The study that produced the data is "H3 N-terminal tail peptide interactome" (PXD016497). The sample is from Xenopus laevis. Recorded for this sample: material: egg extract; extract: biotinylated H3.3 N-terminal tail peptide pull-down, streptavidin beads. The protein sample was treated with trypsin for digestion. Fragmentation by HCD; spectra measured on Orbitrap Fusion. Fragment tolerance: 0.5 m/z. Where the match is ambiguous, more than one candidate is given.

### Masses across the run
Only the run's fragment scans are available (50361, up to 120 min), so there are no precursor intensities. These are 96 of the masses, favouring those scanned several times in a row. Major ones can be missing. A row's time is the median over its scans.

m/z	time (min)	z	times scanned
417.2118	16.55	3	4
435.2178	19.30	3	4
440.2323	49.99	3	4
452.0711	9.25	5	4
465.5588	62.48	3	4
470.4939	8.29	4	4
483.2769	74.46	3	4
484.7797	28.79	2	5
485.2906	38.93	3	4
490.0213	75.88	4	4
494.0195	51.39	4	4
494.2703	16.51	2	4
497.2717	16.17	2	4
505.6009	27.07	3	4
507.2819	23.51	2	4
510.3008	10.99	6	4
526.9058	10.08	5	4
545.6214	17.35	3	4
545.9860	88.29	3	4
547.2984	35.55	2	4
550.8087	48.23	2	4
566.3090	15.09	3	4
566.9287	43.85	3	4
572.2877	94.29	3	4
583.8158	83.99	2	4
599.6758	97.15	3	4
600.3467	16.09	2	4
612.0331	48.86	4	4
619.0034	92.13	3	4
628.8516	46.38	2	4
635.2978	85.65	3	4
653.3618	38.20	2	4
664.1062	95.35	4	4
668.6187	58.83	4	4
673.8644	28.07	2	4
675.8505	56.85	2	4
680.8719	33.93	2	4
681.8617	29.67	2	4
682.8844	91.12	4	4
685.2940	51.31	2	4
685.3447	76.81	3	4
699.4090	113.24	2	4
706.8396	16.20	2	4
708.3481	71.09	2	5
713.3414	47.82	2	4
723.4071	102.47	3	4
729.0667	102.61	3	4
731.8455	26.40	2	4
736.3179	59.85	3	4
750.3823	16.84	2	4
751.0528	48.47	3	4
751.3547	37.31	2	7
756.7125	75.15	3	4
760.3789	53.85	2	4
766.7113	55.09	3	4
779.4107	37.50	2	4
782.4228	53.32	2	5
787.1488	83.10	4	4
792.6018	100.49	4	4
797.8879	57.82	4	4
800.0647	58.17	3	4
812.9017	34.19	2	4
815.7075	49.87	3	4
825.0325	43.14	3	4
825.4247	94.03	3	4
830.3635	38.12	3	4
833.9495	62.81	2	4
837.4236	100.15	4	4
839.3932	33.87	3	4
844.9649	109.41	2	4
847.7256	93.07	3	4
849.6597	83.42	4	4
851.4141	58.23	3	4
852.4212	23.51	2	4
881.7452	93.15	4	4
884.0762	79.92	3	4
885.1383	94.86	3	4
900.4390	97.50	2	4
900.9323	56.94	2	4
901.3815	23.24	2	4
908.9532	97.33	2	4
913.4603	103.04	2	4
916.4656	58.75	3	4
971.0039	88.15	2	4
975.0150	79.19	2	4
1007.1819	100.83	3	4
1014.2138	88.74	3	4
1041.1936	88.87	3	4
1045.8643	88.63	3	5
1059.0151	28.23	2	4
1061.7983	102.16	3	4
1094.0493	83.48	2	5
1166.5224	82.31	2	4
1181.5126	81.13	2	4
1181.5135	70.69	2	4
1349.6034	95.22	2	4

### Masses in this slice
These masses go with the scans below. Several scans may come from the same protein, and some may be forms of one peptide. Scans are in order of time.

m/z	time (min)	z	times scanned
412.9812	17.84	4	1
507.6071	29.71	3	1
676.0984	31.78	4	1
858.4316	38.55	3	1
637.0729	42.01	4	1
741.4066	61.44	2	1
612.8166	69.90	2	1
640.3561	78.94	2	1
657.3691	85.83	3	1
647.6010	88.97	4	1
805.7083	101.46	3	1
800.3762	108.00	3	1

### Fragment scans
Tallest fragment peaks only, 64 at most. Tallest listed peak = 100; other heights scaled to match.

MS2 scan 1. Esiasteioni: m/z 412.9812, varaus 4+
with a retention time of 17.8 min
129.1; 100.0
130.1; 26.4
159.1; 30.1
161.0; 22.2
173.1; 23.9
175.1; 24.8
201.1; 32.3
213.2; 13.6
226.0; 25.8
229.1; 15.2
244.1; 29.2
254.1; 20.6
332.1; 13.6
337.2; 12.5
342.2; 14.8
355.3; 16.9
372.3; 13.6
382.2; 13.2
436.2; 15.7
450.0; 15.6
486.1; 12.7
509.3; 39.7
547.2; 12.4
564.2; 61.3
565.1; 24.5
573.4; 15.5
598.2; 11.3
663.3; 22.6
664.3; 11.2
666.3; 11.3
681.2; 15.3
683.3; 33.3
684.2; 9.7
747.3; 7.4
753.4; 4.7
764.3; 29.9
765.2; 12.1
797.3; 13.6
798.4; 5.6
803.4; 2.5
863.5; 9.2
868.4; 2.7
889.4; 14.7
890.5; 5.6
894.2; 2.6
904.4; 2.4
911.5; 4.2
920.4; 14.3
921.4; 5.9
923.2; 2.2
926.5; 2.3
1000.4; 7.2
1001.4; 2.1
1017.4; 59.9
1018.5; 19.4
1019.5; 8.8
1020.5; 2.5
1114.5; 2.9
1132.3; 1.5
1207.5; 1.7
Candidate sequences: {"VSTTDKPGVTVNFRK": "firm, 99%"}
Protein: Eukaryotic Translation initiation factor 4 gamma 1 isoform X1 (eif4g1.L, A0A8J0V8H5)
Explained peaks:
129.1; 100.0 y1-H2O
130.1; 26.4 ?
159.1; 30.1 a2
161.0; 22.2 ?
173.1; 23.9 ?
175.1; 24.8 ?
201.1; 32.3 ?
213.2; 13.6 ?
226.0; 25.8 ?
229.1; 15.2 ?
244.1; 29.2 ?
254.1; 20.6 ?
332.1; 13.6 y5++
337.2; 12.5 ?
342.2; 14.8 ?
355.3; 16.9 ?
372.3; 13.6 ?
382.2; 13.2 ?
436.2; 15.7 ?
450.0; 15.6 ?
486.1; 12.7 b5-H2O
509.3; 39.7 y9++
547.2; 12.4 y4-NH3
564.2; 61.3 y4
565.1; 24.5 y4 M+1
573.4; 15.5 y10++
598.2; 11.3 ?
663.3; 22.6 y5
664.3; 11.2 y5 M+1
666.3; 11.3 ?
681.2; 15.3 y12++
683.3; 33.3 ?
684.2; 9.7 ?
747.3; 7.4 y6-NH3
753.4; 4.7 ?
764.3; 29.9 y6
765.2; 12.1 y6 M+1
797.3; 13.6 ?
798.4; 5.6 ?
803.4; 2.5 ?
863.5; 9.2 y7
868.4; 2.7 b9-NH3
889.4; 14.7 ?
890.5; 5.6 ?
894.2; 2.6 ?
904.4; 2.4 ?
911.5; 4.2 ?
920.4; 14.3 y8
921.4; 5.9 y8 M+1
923.2; 2.2 ?
926.5; 2.3 ?
1000.4; 7.2 y9-NH3
1001.4; 2.1 y9-NH3 M+1
1017.4; 59.9 y9
1018.5; 19.4 y9 M+1
1019.5; 8.8 ?
1020.5; 2.5 ?
1114.5; 2.9 ?
1132.3; 1.5 ?
1207.5; 1.7 ?

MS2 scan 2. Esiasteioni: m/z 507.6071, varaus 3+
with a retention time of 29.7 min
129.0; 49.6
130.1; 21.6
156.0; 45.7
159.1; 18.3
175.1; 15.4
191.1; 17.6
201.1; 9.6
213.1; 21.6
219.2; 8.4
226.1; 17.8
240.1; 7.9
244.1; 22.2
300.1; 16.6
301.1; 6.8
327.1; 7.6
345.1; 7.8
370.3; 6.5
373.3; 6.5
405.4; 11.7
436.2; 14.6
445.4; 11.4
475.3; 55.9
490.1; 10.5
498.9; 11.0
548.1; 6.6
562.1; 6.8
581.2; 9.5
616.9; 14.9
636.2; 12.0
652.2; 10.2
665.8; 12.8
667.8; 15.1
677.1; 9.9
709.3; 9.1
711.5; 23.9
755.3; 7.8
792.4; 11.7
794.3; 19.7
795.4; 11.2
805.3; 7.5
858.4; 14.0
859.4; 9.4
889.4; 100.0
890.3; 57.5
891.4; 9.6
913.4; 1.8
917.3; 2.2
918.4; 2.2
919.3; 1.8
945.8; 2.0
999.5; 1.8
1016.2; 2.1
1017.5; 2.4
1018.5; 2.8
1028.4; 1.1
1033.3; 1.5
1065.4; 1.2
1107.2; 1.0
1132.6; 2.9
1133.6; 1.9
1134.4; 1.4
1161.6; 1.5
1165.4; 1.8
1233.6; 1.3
Relative to scan 1, the neutral mass is about 128.10 Da lighter. Moved by the same mass, divided by the ion's charge: scan 1's y4 to 436.2 (y3 here), y6 to 636.2 (y5 here), y8 to 792.4 (y7 here), y9 to 889.4 (y8 here), y9++ to 445.4 (y8++ here).
Candidate sequences: {"VSTTDKPGVTVNFR": "firm, 99%"}
Protein: Eukaryotic Translation initiation factor 4 gamma 1 isoform X1 (eif4g1.L, A0A8J0V8H5)
Explained peaks:
129.0; 49.6 ?
130.1; 21.6 ?
156.0; 45.7 ?
159.1; 18.3 a2
175.1; 15.4 y1
191.1; 17.6 ?
201.1; 9.6 ?
213.1; 21.6 ?
219.2; 8.4 ?
226.1; 17.8 ?
240.1; 7.9 ?
244.1; 22.2 ?
300.1; 16.6 ?
301.1; 6.8 ?
327.1; 7.6 ?
345.1; 7.8 ?
370.3; 6.5 ?
373.3; 6.5 ?
405.4; 11.7 ?
436.2; 14.6 y3
445.4; 11.4 y8++
475.3; 55.9 ?
490.1; 10.5 ?
498.9; 11.0 ?
548.1; 6.6 ?
562.1; 6.8 ?
581.2; 9.5 ?
616.9; 14.9 ?
636.2; 12.0 y5
652.2; 10.2 ?
665.8; 12.8 ?
667.8; 15.1 y12++
677.1; 9.9 ?
709.3; 9.1 ?
711.5; 23.9 y13++
755.3; 7.8 ?
792.4; 11.7 y7
794.3; 19.7 ?
795.4; 11.2 ?
805.3; 7.5 ?
858.4; 14.0 ?
859.4; 9.4 ?
889.4; 100.0 y8
890.3; 57.5 y8 M+1
891.4; 9.6 ?
913.4; 1.8 ?
917.3; 2.2 ?
918.4; 2.2 ?
919.3; 1.8 ?
945.8; 2.0 ?
999.5; 1.8 ?
1016.2; 2.1 ?
1017.5; 2.4 y9
1018.5; 2.8 ?
1028.4; 1.1 ?
1033.3; 1.5 ?
1065.4; 1.2 ?
1107.2; 1.0 ?
1132.6; 2.9 y10
1133.6; 1.9 y10 M+1
1134.4; 1.4 ?
1161.6; 1.5 ?
1165.4; 1.8 ?
1233.6; 1.3 y11

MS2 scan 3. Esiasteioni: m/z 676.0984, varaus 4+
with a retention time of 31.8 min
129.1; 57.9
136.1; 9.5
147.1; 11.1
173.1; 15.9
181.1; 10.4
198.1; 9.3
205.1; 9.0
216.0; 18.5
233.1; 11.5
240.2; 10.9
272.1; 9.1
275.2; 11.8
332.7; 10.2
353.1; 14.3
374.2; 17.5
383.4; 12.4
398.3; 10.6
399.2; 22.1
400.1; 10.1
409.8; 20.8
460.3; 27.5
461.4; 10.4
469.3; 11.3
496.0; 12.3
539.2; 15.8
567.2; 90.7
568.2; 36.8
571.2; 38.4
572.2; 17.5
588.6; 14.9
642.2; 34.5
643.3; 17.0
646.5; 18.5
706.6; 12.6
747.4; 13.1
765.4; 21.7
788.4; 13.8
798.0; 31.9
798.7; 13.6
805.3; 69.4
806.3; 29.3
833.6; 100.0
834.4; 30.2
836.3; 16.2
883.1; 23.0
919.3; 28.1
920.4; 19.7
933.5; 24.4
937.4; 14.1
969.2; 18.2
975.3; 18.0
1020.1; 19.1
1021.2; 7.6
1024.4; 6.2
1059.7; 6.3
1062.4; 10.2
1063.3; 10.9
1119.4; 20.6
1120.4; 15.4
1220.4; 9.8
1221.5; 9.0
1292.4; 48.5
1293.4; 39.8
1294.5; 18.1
Candidate sequences: {"REIPAPTATVASSKPSMSEDELEKK": "firm, 99%"}
Protein: Eukaryotic Translation initiation factor 4 gamma 1 isoform X1 (eif4g1.L, A0A8J0V8H5)
Explained peaks:
129.1; 57.9 a1 or y1-H2O
136.1; 9.5 ?
147.1; 11.1 y1
173.1; 15.9 ?
181.1; 10.4 ?
198.1; 9.3 ?
205.1; 9.0 ?
216.0; 18.5 ?
233.1; 11.5 ?
240.2; 10.9 ?
272.1; 9.1 ?
275.2; 11.8 y2
332.7; 10.2 b6++
353.1; 14.3 ?
374.2; 17.5 ?
383.4; 12.4 b7++
398.3; 10.6 ?
399.2; 22.1 b3
400.1; 10.1 ?
409.8; 20.8 ?
460.3; 27.5 ?
461.4; 10.4 ?
469.3; 11.3 b9++
496.0; 12.3 ?
539.2; 15.8 ?
567.2; 90.7 b5
568.2; 36.8 b5 M+1
571.2; 38.4 ?
572.2; 17.5 ?
588.6; 14.9 ?
642.2; 34.5 ?
643.3; 17.0 ?
646.5; 18.5 ?
706.6; 12.6 ?
747.4; 13.1 b7-H2O
765.4; 21.7 b7
788.4; 13.8 b16-H2O++
798.0; 31.9 y14++
798.7; 13.6 ?
805.3; 69.4 ?
806.3; 29.3 ?
833.6; 100.0 y15++
834.4; 30.2 ?
836.3; 16.2 b8
883.1; 23.0 y16++
919.3; 28.1 b9-H2O
920.4; 19.7 ?
933.5; 24.4 y17++
937.4; 14.1 b9
969.2; 18.2 y18++
975.3; 18.0 ?
1020.1; 19.1 ?
1021.2; 7.6 ?
1024.4; 6.2 ?
1059.7; 6.3 y20-NH3++
1062.4; 10.2 ?
1063.3; 10.9 ?
1119.4; 20.6 ?
1120.4; 15.4 ?
1220.4; 9.8 ?
1221.5; 9.0 ?
1292.4; 48.5 y11
1293.4; 39.8 y11 M+1
1294.5; 18.1 ?

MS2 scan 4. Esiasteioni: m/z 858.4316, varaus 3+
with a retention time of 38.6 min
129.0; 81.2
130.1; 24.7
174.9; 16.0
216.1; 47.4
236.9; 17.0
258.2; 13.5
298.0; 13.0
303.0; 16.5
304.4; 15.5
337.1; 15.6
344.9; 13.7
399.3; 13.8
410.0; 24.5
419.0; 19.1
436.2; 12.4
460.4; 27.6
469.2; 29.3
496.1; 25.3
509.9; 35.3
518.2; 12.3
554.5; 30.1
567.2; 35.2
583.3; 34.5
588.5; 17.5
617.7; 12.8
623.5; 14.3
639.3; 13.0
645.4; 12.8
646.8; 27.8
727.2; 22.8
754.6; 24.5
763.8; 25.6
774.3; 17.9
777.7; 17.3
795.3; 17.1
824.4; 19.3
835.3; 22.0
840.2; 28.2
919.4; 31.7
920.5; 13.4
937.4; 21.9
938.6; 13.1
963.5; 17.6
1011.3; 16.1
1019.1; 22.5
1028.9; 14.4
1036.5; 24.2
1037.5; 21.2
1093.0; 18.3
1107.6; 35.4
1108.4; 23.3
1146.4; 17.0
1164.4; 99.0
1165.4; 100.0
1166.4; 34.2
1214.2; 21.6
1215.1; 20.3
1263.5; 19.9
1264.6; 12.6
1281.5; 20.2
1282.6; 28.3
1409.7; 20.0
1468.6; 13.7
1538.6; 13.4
Relative to scan 3, this peptide measures about 128.09 Da lighter. The peaks in common include scan 3's b3, b5, b9 and b9++. Shifted by that mass: scan 3's y11 to 1164.4 (y10 here).
Candidate sequences: {"REIPAPTATVASSKPSMSEDELEK": "firm, 99%"}
Protein: Eukaryotic Translation initiation factor 4 gamma 1 isoform X1 (eif4g1.L, A0A8J0V8H5)
Explained peaks:
129.0; 81.2 a1 or y1-H2O
130.1; 24.7 ?
174.9; 16.0 ?
216.1; 47.4 ?
236.9; 17.0 ?
258.2; 13.5 ?
298.0; 13.0 ?
303.0; 16.5 ?
304.4; 15.5 ?
337.1; 15.6 ?
344.9; 13.7 ?
399.3; 13.8 b3
410.0; 24.5 ?
419.0; 19.1 b8++
436.2; 12.4 ?
460.4; 27.6 ?
469.2; 29.3 b9++
496.1; 25.3 ?
509.9; 35.3 ?
518.2; 12.3 y4
554.5; 30.1 b11++
567.2; 35.2 b5
583.3; 34.5 ?
588.5; 17.5 ?
617.7; 12.8 ?
623.5; 14.3 ?
639.3; 13.0 ?
645.4; 12.8 ?
646.8; 27.8 y11++
727.2; 22.8 ?
754.6; 24.5 ?
763.8; 25.6 ?
774.3; 17.9 ?
777.7; 17.3 ?
795.3; 17.1 ?
824.4; 19.3 ?
835.3; 22.0 ?
840.2; 28.2 ?
919.4; 31.7 b9-H2O
920.5; 13.4 b9-H2O M+1
937.4; 21.9 b9
938.6; 13.1 ?
963.5; 17.6 ?
1011.3; 16.1 ?
1019.1; 22.5 ?
1028.9; 14.4 b20++
1036.5; 24.2 b10
1037.5; 21.2 ?
1093.0; 18.3 b21++
1107.6; 35.4 b11
1108.4; 23.3 b11 M+1
1146.4; 17.0 y10-H2O
1164.4; 99.0 y10
1165.4; 100.0 ?
1166.4; 34.2 ?
1214.2; 21.6 b23++
1215.1; 20.3 ?
1263.5; 19.9 ?
1264.6; 12.6 ?
1281.5; 20.2 b13
1282.6; 28.3 ?
1409.7; 20.0 b14
1468.6; 13.7 ?
1538.6; 13.4 ?

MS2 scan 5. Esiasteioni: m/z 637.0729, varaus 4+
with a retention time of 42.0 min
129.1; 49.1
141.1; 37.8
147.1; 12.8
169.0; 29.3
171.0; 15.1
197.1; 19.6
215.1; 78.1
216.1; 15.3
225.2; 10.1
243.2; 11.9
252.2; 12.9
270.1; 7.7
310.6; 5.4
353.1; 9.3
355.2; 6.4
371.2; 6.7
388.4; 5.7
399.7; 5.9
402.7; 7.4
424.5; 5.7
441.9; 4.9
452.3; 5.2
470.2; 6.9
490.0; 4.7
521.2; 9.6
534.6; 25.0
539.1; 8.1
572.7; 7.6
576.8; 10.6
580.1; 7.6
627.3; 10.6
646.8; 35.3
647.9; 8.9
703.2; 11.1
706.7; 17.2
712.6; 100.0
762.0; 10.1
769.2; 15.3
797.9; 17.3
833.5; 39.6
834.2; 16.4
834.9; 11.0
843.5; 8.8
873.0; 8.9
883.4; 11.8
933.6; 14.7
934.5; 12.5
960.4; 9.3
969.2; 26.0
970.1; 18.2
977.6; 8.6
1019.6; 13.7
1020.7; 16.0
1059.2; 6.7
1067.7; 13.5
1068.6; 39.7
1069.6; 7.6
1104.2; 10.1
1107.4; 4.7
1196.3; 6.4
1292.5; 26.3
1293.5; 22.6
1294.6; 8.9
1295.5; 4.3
Compared with scan 3, the neutral mass is about 156.10 Da lighter. Recurring here: scan 3's y1, y11, y14++, y15++, y16++ and y18++. Shifted by that mass: scan 3's b3 to 243.2 (b2 here).
Candidate sequences: {"EIPAPTATVASSKPSMSEDELEKK": "firm, 99%"}
Protein: Eukaryotic Translation initiation factor 4 gamma 1 isoform X1 (eif4g1.L, A0A8J0V8H5)
Explained peaks:
129.1; 49.1 y1-H2O
141.1; 37.8 ?
147.1; 12.8 y1
169.0; 29.3 ?
171.0; 15.1 ?
197.1; 19.6 ?
215.1; 78.1 a2
216.1; 15.3 ?
225.2; 10.1 b2-H2O
243.2; 11.9 b2
252.2; 12.9 ?
270.1; 7.7 ?
310.6; 5.4 ?
353.1; 9.3 ?
355.2; 6.4 ?
371.2; 6.7 ?
388.4; 5.7 ?
399.7; 5.9 ?
402.7; 7.4 ?
424.5; 5.7 ?
441.9; 4.9 ?
452.3; 5.2 ?
470.2; 6.9 ?
490.0; 4.7 ?
521.2; 9.6 ?
534.6; 25.0 ?
539.1; 8.1 ?
572.7; 7.6 ?
576.8; 10.6 ?
580.1; 7.6 ?
627.3; 10.6 b13++
646.8; 35.3 y11++ or y18+++
647.9; 8.9 ?
703.2; 11.1 ?
706.7; 17.2 ?
712.6; 100.0 y20+++
762.0; 10.1 ?
769.2; 15.3 ?
797.9; 17.3 y14++
833.5; 39.6 y15++
834.2; 16.4 ?
834.9; 11.0 ?
843.5; 8.8 ?
873.0; 8.9 ?
883.4; 11.8 y16++
933.6; 14.7 y17++ or b10-H2O
934.5; 12.5 ?
960.4; 9.3 ?
969.2; 26.0 y18++
970.1; 18.2 ?
977.6; 8.6 y8
1019.6; 13.7 y19++
1020.7; 16.0 b11-H2O
1059.2; 6.7 y20-H2O++
1067.7; 13.5 ?
1068.6; 39.7 ?
1069.6; 7.6 ?
1104.2; 10.1 ?
1107.4; 4.7 ?
1196.3; 6.4 ?
1292.5; 26.3 y11
1293.5; 22.6 y11 M+1
1294.6; 8.9 ?
1295.5; 4.3 ?

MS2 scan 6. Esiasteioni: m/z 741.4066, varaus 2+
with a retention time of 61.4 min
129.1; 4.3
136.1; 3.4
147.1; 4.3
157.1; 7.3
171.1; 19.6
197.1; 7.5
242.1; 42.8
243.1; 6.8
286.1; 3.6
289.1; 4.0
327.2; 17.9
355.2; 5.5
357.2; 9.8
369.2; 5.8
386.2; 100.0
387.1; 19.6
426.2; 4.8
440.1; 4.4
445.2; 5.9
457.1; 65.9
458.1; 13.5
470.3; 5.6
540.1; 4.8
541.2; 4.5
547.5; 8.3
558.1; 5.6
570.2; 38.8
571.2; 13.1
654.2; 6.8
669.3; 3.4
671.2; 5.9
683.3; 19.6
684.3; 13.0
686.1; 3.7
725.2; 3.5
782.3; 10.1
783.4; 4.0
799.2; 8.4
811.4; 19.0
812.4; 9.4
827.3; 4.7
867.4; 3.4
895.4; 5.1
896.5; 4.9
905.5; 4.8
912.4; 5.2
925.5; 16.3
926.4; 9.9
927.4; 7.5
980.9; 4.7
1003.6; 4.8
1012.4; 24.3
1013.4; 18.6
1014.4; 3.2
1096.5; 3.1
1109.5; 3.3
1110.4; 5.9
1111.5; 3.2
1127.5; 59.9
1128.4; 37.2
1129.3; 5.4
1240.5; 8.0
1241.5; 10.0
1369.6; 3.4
Candidate sequences: {"LGAIDSNQLLAPGGR": "firm, 99%"}
Protein: Eukaryotic Translation initiation factor 4 gamma 1 isoform X1 (eif4g1.L, A0A8J0V8H5)
Explained peaks:
129.1; 4.3 ?
136.1; 3.4 ?
147.1; 4.3 ?
157.1; 7.3 y1-H2O
171.1; 19.6 b2
197.1; 7.5 ?
242.1; 42.8 b3
243.1; 6.8 ?
286.1; 3.6 ?
289.1; 4.0 y3
327.2; 17.9 a4
355.2; 5.5 b4
357.2; 9.8 ?
369.2; 5.8 y4-NH3
386.2; 100.0 y4
387.1; 19.6 y4 M+1
426.2; 4.8 ?
440.1; 4.4 y5-NH3
445.2; 5.9 ?
457.1; 65.9 y5
458.1; 13.5 y5 M+1
470.3; 5.6 b5
540.1; 4.8 b6-NH3
541.2; 4.5 ?
547.5; 8.3 ?
558.1; 5.6 ?
570.2; 38.8 y6
571.2; 13.1 y6 M+1
654.2; 6.8 b7-NH3
669.3; 3.4 ?
671.2; 5.9 b7
683.3; 19.6 y7
684.3; 13.0 ?
686.1; 3.7 ?
725.2; 3.5 ?
782.3; 10.1 b8-NH3
783.4; 4.0 b8-NH3 M+1
799.2; 8.4 b8
811.4; 19.0 y8
812.4; 9.4 y8 M+1
827.3; 4.7 ?
867.4; 3.4 ?
895.4; 5.1 b9-NH3
896.5; 4.9 ?
905.5; 4.8 ?
912.4; 5.2 b9
925.5; 16.3 y9
926.4; 9.9 y9 M+1
927.4; 7.5 ?
980.9; 4.7 ?
1003.6; 4.8 ?
1012.4; 24.3 y10
1013.4; 18.6 y10 M+1
1014.4; 3.2 ?
1096.5; 3.1 b11
1109.5; 3.3 y11-H2O
1110.4; 5.9 y11-NH3
1111.5; 3.2 y11-NH3 M+1
1127.5; 59.9 y11
1128.4; 37.2 y11 M+1
1129.3; 5.4 ?
1240.5; 8.0 y12
1241.5; 10.0 ?
1369.6; 3.4 ?

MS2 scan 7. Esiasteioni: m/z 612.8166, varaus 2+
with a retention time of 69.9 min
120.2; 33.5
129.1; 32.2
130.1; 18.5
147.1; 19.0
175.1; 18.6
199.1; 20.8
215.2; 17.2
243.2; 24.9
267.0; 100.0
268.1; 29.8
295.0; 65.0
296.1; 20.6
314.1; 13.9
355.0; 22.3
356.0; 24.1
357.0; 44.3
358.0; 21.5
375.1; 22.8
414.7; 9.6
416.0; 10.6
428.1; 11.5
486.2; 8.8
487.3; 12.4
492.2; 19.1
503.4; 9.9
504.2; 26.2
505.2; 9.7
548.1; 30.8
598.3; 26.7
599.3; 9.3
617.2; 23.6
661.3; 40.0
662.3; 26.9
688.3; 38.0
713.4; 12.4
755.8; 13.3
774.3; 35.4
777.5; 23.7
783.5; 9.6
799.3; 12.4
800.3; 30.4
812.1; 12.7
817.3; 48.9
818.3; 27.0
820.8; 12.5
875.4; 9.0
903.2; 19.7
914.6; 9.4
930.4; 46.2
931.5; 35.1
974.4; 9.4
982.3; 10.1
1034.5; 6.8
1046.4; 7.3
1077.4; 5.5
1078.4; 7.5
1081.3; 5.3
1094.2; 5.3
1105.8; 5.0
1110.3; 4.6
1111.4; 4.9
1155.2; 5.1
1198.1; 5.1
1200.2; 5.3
Candidate sequences: {"FFLEAIENNK": "firm, 99%"}
Protein: Zinc finger CCCH domain-containing protein 15 (zc3h15, Q6DD06)
Explained peaks:
120.2; 33.5 ?
129.1; 32.2 y1-H2O
130.1; 18.5 ?
147.1; 19.0 y1
175.1; 18.6 ?
199.1; 20.8 ?
215.2; 17.2 ?
243.2; 24.9 y2-H2O
267.0; 100.0 a2
268.1; 29.8 ?
295.0; 65.0 b2
296.1; 20.6 ?
314.1; 13.9 ?
355.0; 22.3 ?
356.0; 24.1 ?
357.0; 44.3 ?
358.0; 21.5 ?
375.1; 22.8 y3
414.7; 9.6 ?
416.0; 10.6 ?
428.1; 11.5 ?
486.2; 8.8 y4-H2O
487.3; 12.4 ?
492.2; 19.1 ?
503.4; 9.9 ?
504.2; 26.2 y4
505.2; 9.7 y4 M+1
548.1; 30.8 ?
598.3; 26.7 ?
599.3; 9.3 ?
617.2; 23.6 y5
661.3; 40.0 ?
662.3; 26.9 ?
688.3; 38.0 y6
713.4; 12.4 ?
755.8; 13.3 ?
774.3; 35.4 ?
777.5; 23.7 ?
783.5; 9.6 ?
799.3; 12.4 y7-H2O
800.3; 30.4 y7-NH3
812.1; 12.7 ?
817.3; 48.9 y7
818.3; 27.0 y7 M+1
820.8; 12.5 ?
875.4; 9.0 ?
903.2; 19.7 ?
914.6; 9.4 ?
930.4; 46.2 y8
931.5; 35.1 y8 M+1
974.4; 9.4 ?
982.3; 10.1 ?
1034.5; 6.8 ?
1046.4; 7.3 ?
1077.4; 5.5 y9
1078.4; 7.5 b9
1081.3; 5.3 ?
1094.2; 5.3 ?
1105.8; 5.0 ?
1110.3; 4.6 ?
1111.4; 4.9 ?
1155.2; 5.1 ?
1198.1; 5.1 ?
1200.2; 5.3 ?

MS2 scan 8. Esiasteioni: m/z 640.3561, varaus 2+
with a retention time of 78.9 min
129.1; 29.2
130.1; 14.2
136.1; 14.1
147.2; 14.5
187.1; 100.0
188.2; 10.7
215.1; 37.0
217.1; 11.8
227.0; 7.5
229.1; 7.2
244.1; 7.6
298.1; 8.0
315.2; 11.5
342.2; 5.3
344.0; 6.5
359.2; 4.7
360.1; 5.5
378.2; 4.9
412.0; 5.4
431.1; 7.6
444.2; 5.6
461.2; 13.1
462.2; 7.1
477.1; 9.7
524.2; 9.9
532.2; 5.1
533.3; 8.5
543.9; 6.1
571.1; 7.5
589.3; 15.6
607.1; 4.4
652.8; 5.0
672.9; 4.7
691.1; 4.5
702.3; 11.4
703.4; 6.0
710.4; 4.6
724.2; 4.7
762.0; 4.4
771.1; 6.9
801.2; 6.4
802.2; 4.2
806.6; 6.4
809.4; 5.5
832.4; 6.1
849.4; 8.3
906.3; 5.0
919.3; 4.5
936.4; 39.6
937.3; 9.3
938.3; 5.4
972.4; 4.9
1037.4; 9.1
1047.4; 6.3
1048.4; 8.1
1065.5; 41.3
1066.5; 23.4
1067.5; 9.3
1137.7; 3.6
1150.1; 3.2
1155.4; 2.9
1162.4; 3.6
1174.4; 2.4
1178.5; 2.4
Candidate sequences: {"TLESFLQWKK": "firm, 99%"}
Protein: Zinc finger CCCH domain-containing protein 15 (zc3h15, Q6DD06)
Explained peaks:
129.1; 29.2 y1-H2O
130.1; 14.2 ?
136.1; 14.1 ?
147.2; 14.5 y1
187.1; 100.0 a2
188.2; 10.7 ?
215.1; 37.0 b2
217.1; 11.8 ?
227.0; 7.5 ?
229.1; 7.2 ?
244.1; 7.6 ?
298.1; 8.0 ?
315.2; 11.5 ?
342.2; 5.3 ?
344.0; 6.5 b3
359.2; 4.7 ?
360.1; 5.5 ?
378.2; 4.9 ?
412.0; 5.4 ?
431.1; 7.6 b4
444.2; 5.6 y3-NH3
461.2; 13.1 y3
462.2; 7.1 ?
477.1; 9.7 ?
524.2; 9.9 y8-H2O++
532.2; 5.1 ?
533.3; 8.5 y8++
543.9; 6.1 ?
571.1; 7.5 ?
589.3; 15.6 y4
607.1; 4.4 ?
652.8; 5.0 ?
672.9; 4.7 ?
691.1; 4.5 ?
702.3; 11.4 y5
703.4; 6.0 y5 M+1
710.4; 4.6 ?
724.2; 4.7 ?
762.0; 4.4 ?
771.1; 6.9 ?
801.2; 6.4 b7-H2O
802.2; 4.2 ?
806.6; 6.4 ?
809.4; 5.5 ?
832.4; 6.1 y6-NH3
849.4; 8.3 y6
906.3; 5.0 ?
919.3; 4.5 y7-NH3
936.4; 39.6 y7
937.3; 9.3 y7 M+1
938.3; 5.4 ?
972.4; 4.9 ?
1037.4; 9.1 ?
1047.4; 6.3 y8-H2O
1048.4; 8.1 y8-NH3
1065.5; 41.3 y8
1066.5; 23.4 y8 M+1
1067.5; 9.3 ?
1137.7; 3.6 ?
1150.1; 3.2 ?
1155.4; 2.9 ?
1162.4; 3.6 ?
1174.4; 2.4 ?
1178.5; 2.4 y9

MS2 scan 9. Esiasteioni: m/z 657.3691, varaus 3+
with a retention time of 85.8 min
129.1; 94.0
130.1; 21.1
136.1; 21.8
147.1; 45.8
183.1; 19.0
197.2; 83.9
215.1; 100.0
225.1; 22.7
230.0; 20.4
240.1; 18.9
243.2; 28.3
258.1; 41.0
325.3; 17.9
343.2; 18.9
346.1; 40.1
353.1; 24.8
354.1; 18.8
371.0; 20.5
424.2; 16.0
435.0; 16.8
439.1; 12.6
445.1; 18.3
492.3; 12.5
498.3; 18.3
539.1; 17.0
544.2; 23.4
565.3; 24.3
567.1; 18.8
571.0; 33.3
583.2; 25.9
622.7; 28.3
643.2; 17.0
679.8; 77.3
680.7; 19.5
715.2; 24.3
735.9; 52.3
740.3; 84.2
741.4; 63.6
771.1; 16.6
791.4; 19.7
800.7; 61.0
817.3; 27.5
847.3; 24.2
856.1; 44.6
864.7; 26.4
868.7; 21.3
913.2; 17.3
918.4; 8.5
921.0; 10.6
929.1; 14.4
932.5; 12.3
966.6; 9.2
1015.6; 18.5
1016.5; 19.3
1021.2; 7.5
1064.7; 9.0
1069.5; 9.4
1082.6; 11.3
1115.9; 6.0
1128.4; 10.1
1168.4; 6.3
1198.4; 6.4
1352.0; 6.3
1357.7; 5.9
Candidate sequences: {"ELQELNDLFKPVVVAQK": "firm, 99%"}
Protein: Zinc finger CCCH domain-containing protein 15 (zc3h15, Q6DD06)
Explained peaks:
129.1; 94.0 y1-H2O
130.1; 21.1 ?
136.1; 21.8 ?
147.1; 45.8 y1
183.1; 19.0 ?
197.2; 83.9 ?
215.1; 100.0 a2
225.1; 22.7 b2-H2O
230.0; 20.4 ?
240.1; 18.9 ?
243.2; 28.3 b2
258.1; 41.0 y2-NH3
325.3; 17.9 ?
343.2; 18.9 a3
346.1; 40.1 y3
353.1; 24.8 b3-H2O
354.1; 18.8 ?
371.0; 20.5 b3 or y7++
424.2; 16.0 ?
435.0; 16.8 y8++
439.1; 12.6 ?
445.1; 18.3 y4
492.3; 12.5 ?
498.3; 18.3 ?
539.1; 17.0 ?
544.2; 23.4 y5
565.3; 24.3 y10++
567.1; 18.8 ?
571.0; 33.3 ?
583.2; 25.9 ?
622.7; 28.3 y11++
643.2; 17.0 y6
679.8; 77.3 y12++
680.7; 19.5 ?
715.2; 24.3 ?
735.9; 52.3 y13++
740.3; 84.2 y7
741.4; 63.6 ?
771.1; 16.6 ?
791.4; 19.7 y14-H2O++
800.7; 61.0 y14++
817.3; 27.5 ?
847.3; 24.2 ?
856.1; 44.6 ?
864.7; 26.4 y15++
868.7; 21.3 y8
913.2; 17.3 ?
918.4; 8.5 ?
921.0; 10.6 y16++
929.1; 14.4 ?
932.5; 12.3 ?
966.6; 9.2 ?
1015.6; 18.5 y9
1016.5; 19.3 ?
1021.2; 7.5 ?
1064.7; 9.0 ?
1069.5; 9.4 ?
1082.6; 11.3 ?
1115.9; 6.0 ?
1128.4; 10.1 ?
1168.4; 6.3 ?
1198.4; 6.4 ?
1352.0; 6.3 ?
1357.7; 5.9 y12

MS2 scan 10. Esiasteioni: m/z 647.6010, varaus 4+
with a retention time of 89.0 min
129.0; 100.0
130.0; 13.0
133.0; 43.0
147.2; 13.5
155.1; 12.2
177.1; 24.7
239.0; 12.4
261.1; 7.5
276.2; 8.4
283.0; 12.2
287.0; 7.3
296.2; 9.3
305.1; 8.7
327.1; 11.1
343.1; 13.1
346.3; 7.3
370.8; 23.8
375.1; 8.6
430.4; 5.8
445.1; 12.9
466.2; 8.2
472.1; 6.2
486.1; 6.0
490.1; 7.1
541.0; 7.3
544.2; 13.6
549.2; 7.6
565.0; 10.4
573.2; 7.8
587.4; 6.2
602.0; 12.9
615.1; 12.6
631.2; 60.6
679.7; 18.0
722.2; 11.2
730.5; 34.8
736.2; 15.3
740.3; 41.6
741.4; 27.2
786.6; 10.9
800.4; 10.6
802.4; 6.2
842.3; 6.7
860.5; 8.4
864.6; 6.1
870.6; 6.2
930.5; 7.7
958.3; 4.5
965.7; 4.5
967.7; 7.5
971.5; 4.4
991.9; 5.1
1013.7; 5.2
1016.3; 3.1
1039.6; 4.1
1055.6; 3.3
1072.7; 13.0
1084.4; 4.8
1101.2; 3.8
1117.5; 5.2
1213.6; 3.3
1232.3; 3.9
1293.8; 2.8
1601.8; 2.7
Relative to scan 9, the neutral mass is about 617.29 Da heavier. Recurring here: that scan's y4, y5, y7, y10++, y12++, y13++, y14++ and y15++.
Candidate sequences: {"DDKMKELQELNDLFKPVVVAQK": "firm, 99%"}
Protein: Zinc finger CCCH domain-containing protein 15 (zc3h15, Q6DD06)
Explained peaks:
129.0; 100.0 y1-H2O
130.0; 13.0 ?
133.0; 43.0 ?
147.2; 13.5 y1
155.1; 12.2 ?
177.1; 24.7 ?
239.0; 12.4 ?
261.1; 7.5 ?
276.2; 8.4 ?
283.0; 12.2 ?
287.0; 7.3 ?
296.2; 9.3 ?
305.1; 8.7 ?
327.1; 11.1 ?
343.1; 13.1 ?
346.3; 7.3 y3
370.8; 23.8 y7++
375.1; 8.6 ?
430.4; 5.8 ?
445.1; 12.9 y4
466.2; 8.2 ?
472.1; 6.2 b4-H2O
486.1; 6.0 ?
490.1; 7.1 b4
541.0; 7.3 ?
544.2; 13.6 y5
549.2; 7.6 ?
565.0; 10.4 y10++
573.2; 7.8 ?
587.4; 6.2 ?
602.0; 12.9 ?
615.1; 12.6 ?
631.2; 60.6 ?
679.7; 18.0 y12++
722.2; 11.2 y7-H2O or b12-NH3++
730.5; 34.8 b12++
736.2; 15.3 y13++
740.3; 41.6 y7
741.4; 27.2 ?
786.6; 10.9 y20+++ or b13++
800.4; 10.6 y14++
802.4; 6.2 ?
842.3; 6.7 b7-H2O
860.5; 8.4 b14++
864.6; 6.1 y15++
870.6; 6.2 ?
930.5; 7.7 ?
958.3; 4.5 ?
965.7; 4.5 ?
967.7; 7.5 ?
971.5; 4.4 ?
991.9; 5.1 ?
1013.7; 5.2 ?
1016.3; 3.1 ?
1039.6; 4.1 ?
1055.6; 3.3 ?
1072.7; 13.0 ?
1084.4; 4.8 ?
1101.2; 3.8 ?
1117.5; 5.2 b9
1213.6; 3.3 b10-NH3
1232.3; 3.9 ?
1293.8; 2.8 ?
1601.8; 2.7 ?

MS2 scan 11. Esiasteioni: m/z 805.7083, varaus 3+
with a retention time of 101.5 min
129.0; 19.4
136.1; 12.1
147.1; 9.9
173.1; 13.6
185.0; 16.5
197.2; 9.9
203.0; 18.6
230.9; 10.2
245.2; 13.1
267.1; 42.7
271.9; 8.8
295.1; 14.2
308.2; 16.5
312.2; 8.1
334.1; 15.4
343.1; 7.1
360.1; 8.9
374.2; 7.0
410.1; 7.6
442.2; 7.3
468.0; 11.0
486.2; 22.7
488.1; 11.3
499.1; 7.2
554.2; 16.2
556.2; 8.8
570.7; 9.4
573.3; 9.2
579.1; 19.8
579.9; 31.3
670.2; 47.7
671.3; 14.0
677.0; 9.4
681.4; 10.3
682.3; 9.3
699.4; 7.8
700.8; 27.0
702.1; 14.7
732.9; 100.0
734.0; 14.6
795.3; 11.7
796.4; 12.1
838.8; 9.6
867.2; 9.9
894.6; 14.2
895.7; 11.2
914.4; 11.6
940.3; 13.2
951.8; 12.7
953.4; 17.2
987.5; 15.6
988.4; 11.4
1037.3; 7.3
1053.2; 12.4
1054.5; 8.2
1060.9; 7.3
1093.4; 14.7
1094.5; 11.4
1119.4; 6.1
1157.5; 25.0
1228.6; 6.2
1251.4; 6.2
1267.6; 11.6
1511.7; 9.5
Candidate sequences: {"M[Oxidation]FFDALYDEDVIKEEPFYK": "firm, 99%"}
Protein: Eukaryotic Translation initiation factor 4 gamma 1 isoform X1 (eif4g1.L, A0A8J0V8H5)
Explained peaks:
129.0; 19.4 y1-H2O
136.1; 12.1 Y immonium
147.1; 9.9 y1
173.1; 13.6 ?
185.0; 16.5 ?
197.2; 9.9 ?
203.0; 18.6 ?
230.9; 10.2 ?
245.2; 13.1 ?
267.1; 42.7 a2
271.9; 8.8 ?
295.1; 14.2 b2
308.2; 16.5 ?
312.2; 8.1 ?
334.1; 15.4 ?
343.1; 7.1 ?
360.1; 8.9 ?
374.2; 7.0 ?
410.1; 7.6 ?
442.2; 7.3 b3
468.0; 11.0 ?
486.2; 22.7 ?
488.1; 11.3 ?
499.1; 7.2 ?
554.2; 16.2 y4
556.2; 8.8 ?
570.7; 9.4 ?
573.3; 9.2 ?
579.1; 19.8 ?
579.9; 31.3 ?
670.2; 47.7 ?
671.3; 14.0 ?
677.0; 9.4 ?
681.4; 10.3 ?
682.3; 9.3 ?
699.4; 7.8 ?
700.8; 27.0 ?
702.1; 14.7 ?
732.9; 100.0 ?
734.0; 14.6 ?
795.3; 11.7 y6-NH3
796.4; 12.1 ?
838.8; 9.6 ?
867.2; 9.9 b14++
894.6; 14.2 y14++
895.7; 11.2 ?
914.4; 11.6 ?
940.3; 13.2 y7
951.8; 12.7 ?
953.4; 17.2 ?
987.5; 15.6 y16++
988.4; 11.4 ?
1037.3; 7.3 ?
1053.2; 12.4 ?
1054.5; 8.2 ?
1060.9; 7.3 y17++
1093.4; 14.7 ?
1094.5; 11.4 ?
1119.4; 6.1 ?
1157.5; 25.0 ?
1228.6; 6.2 ?
1251.4; 6.2 ?
1267.6; 11.6 y10
1511.7; 9.5 y12

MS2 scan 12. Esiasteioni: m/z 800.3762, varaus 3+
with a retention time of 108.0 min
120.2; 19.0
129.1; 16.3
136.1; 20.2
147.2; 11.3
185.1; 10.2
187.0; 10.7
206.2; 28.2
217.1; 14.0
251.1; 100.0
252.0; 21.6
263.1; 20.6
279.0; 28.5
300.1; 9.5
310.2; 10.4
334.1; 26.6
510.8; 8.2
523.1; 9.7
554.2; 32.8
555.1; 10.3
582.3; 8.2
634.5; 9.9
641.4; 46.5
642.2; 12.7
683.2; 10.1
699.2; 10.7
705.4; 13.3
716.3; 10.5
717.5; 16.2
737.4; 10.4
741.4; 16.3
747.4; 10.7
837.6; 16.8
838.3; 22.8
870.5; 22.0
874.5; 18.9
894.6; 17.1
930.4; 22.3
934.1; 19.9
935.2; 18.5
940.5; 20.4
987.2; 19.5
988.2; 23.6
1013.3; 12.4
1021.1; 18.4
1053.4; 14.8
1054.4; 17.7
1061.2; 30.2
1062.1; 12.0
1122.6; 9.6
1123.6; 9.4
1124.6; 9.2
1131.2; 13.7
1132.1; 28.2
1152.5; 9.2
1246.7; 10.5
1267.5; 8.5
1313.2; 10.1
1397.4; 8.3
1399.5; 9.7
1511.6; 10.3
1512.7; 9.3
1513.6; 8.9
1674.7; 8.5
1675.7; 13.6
Compared with scan 11, the neutral mass is about 16.00 Da lighter. Shared peaks include that scan's y1, y4, y7, y10, y12, y14++, y16++ and y17++. Shifted by that mass: scan 11's b2 to 279.0.
Candidate sequences: {"MFFDALYDEDVIKEEPFYK": "firm, 99%"}
Protein: Eukaryotic Translation initiation factor 4 gamma 1 isoform X1 (eif4g1.L, A0A8J0V8H5)
Explained peaks:
120.2; 19.0 F immonium
129.1; 16.3 ?
136.1; 20.2 Y immonium
147.2; 11.3 y1
185.1; 10.2 ?
187.0; 10.7 ?
206.2; 28.2 ?
217.1; 14.0 ?
251.1; 100.0 a2
252.0; 21.6 ?
263.1; 20.6 ?
279.0; 28.5 b2
300.1; 9.5 ?
310.2; 10.4 y2
334.1; 26.6 ?
510.8; 8.2 ?
523.1; 9.7 b4-H2O
554.2; 32.8 y4
555.1; 10.3 y4 M+1
582.3; 8.2 ?
634.5; 9.9 y10++
641.4; 46.5 ?
642.2; 12.7 ?
683.2; 10.1 y5
699.2; 10.7 y11++
705.4; 13.3 ?
716.3; 10.5 ?
717.5; 16.2 ?
737.4; 10.4 ?
741.4; 16.3 ?
747.4; 10.7 y12-H2O++
837.6; 16.8 ?
838.3; 22.8 y13++
870.5; 22.0 ?
874.5; 18.9 ?
894.6; 17.1 y14++
930.4; 22.3 y15++
934.1; 19.9 ?
935.2; 18.5 ?
940.5; 20.4 y7
987.2; 19.5 y16++
988.2; 23.6 ?
1013.3; 12.4 ?
1021.1; 18.4 ?
1053.4; 14.8 y8
1054.4; 17.7 ?
1061.2; 30.2 y17++
1062.1; 12.0 ?
1122.6; 9.6 ?
1123.6; 9.4 ?
1124.6; 9.2 ?
1131.2; 13.7 ?
1132.1; 28.2 ?
1152.5; 9.2 y9
1246.7; 10.5 ?
1267.5; 8.5 y10
1313.2; 10.1 ?
1397.4; 8.3 ?
1399.5; 9.7 ?
1511.6; 10.3 y12
1512.7; 9.3 y12 M+1
1513.6; 8.9 ?
1674.7; 8.5 y13
1675.7; 13.6 ?

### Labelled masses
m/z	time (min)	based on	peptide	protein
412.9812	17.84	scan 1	VSTTDKPGVTVNFRK	eif4g1.L
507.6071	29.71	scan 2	VSTTDKPGVTVNFR	eif4g1.L
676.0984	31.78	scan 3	REIPAPTATVASSKPSMSEDELEKK	eif4g1.L
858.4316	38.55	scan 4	REIPAPTATVASSKPSMSEDELEK	eif4g1.L
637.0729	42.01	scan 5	EIPAPTATVASSKPSMSEDELEKK	eif4g1.L
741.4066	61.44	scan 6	LGAIDSNQLLAPGGR	eif4g1.L
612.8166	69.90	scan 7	FFLEAIENNK	zc3h15
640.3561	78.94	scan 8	TLESFLQWKK	zc3h15
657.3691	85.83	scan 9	ELQELNDLFKPVVVAQK	zc3h15
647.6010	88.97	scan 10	DDKMKELQELNDLFKPVVVAQK	zc3h15
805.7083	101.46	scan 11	M[Oxidation]FFDALYDEDVIKEEPFYK	eif4g1.L
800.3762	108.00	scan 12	MFFDALYDEDVIKEEPFYK	eif4g1.L

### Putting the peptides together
- Scans 1, 2, 3, 4, 5, 6, 11 and 12: 7 peptides of Eukaryotic Translation initiation factor 4 gamma 1 isoform X1 (eif4g1.L, A0A8J0V8H5). These scans cover residues 831-845, 1077-1091, 1229-1253 and 1552-1570 of its 1606 residues.
- Scans 7, 8, 9 and 10: 4 peptides of Zinc finger CCCH domain-containing protein 15 (zc3h15, Q6DD06). These scans cover residues 73-94, 183-192 and 252-261 of its 426 residues.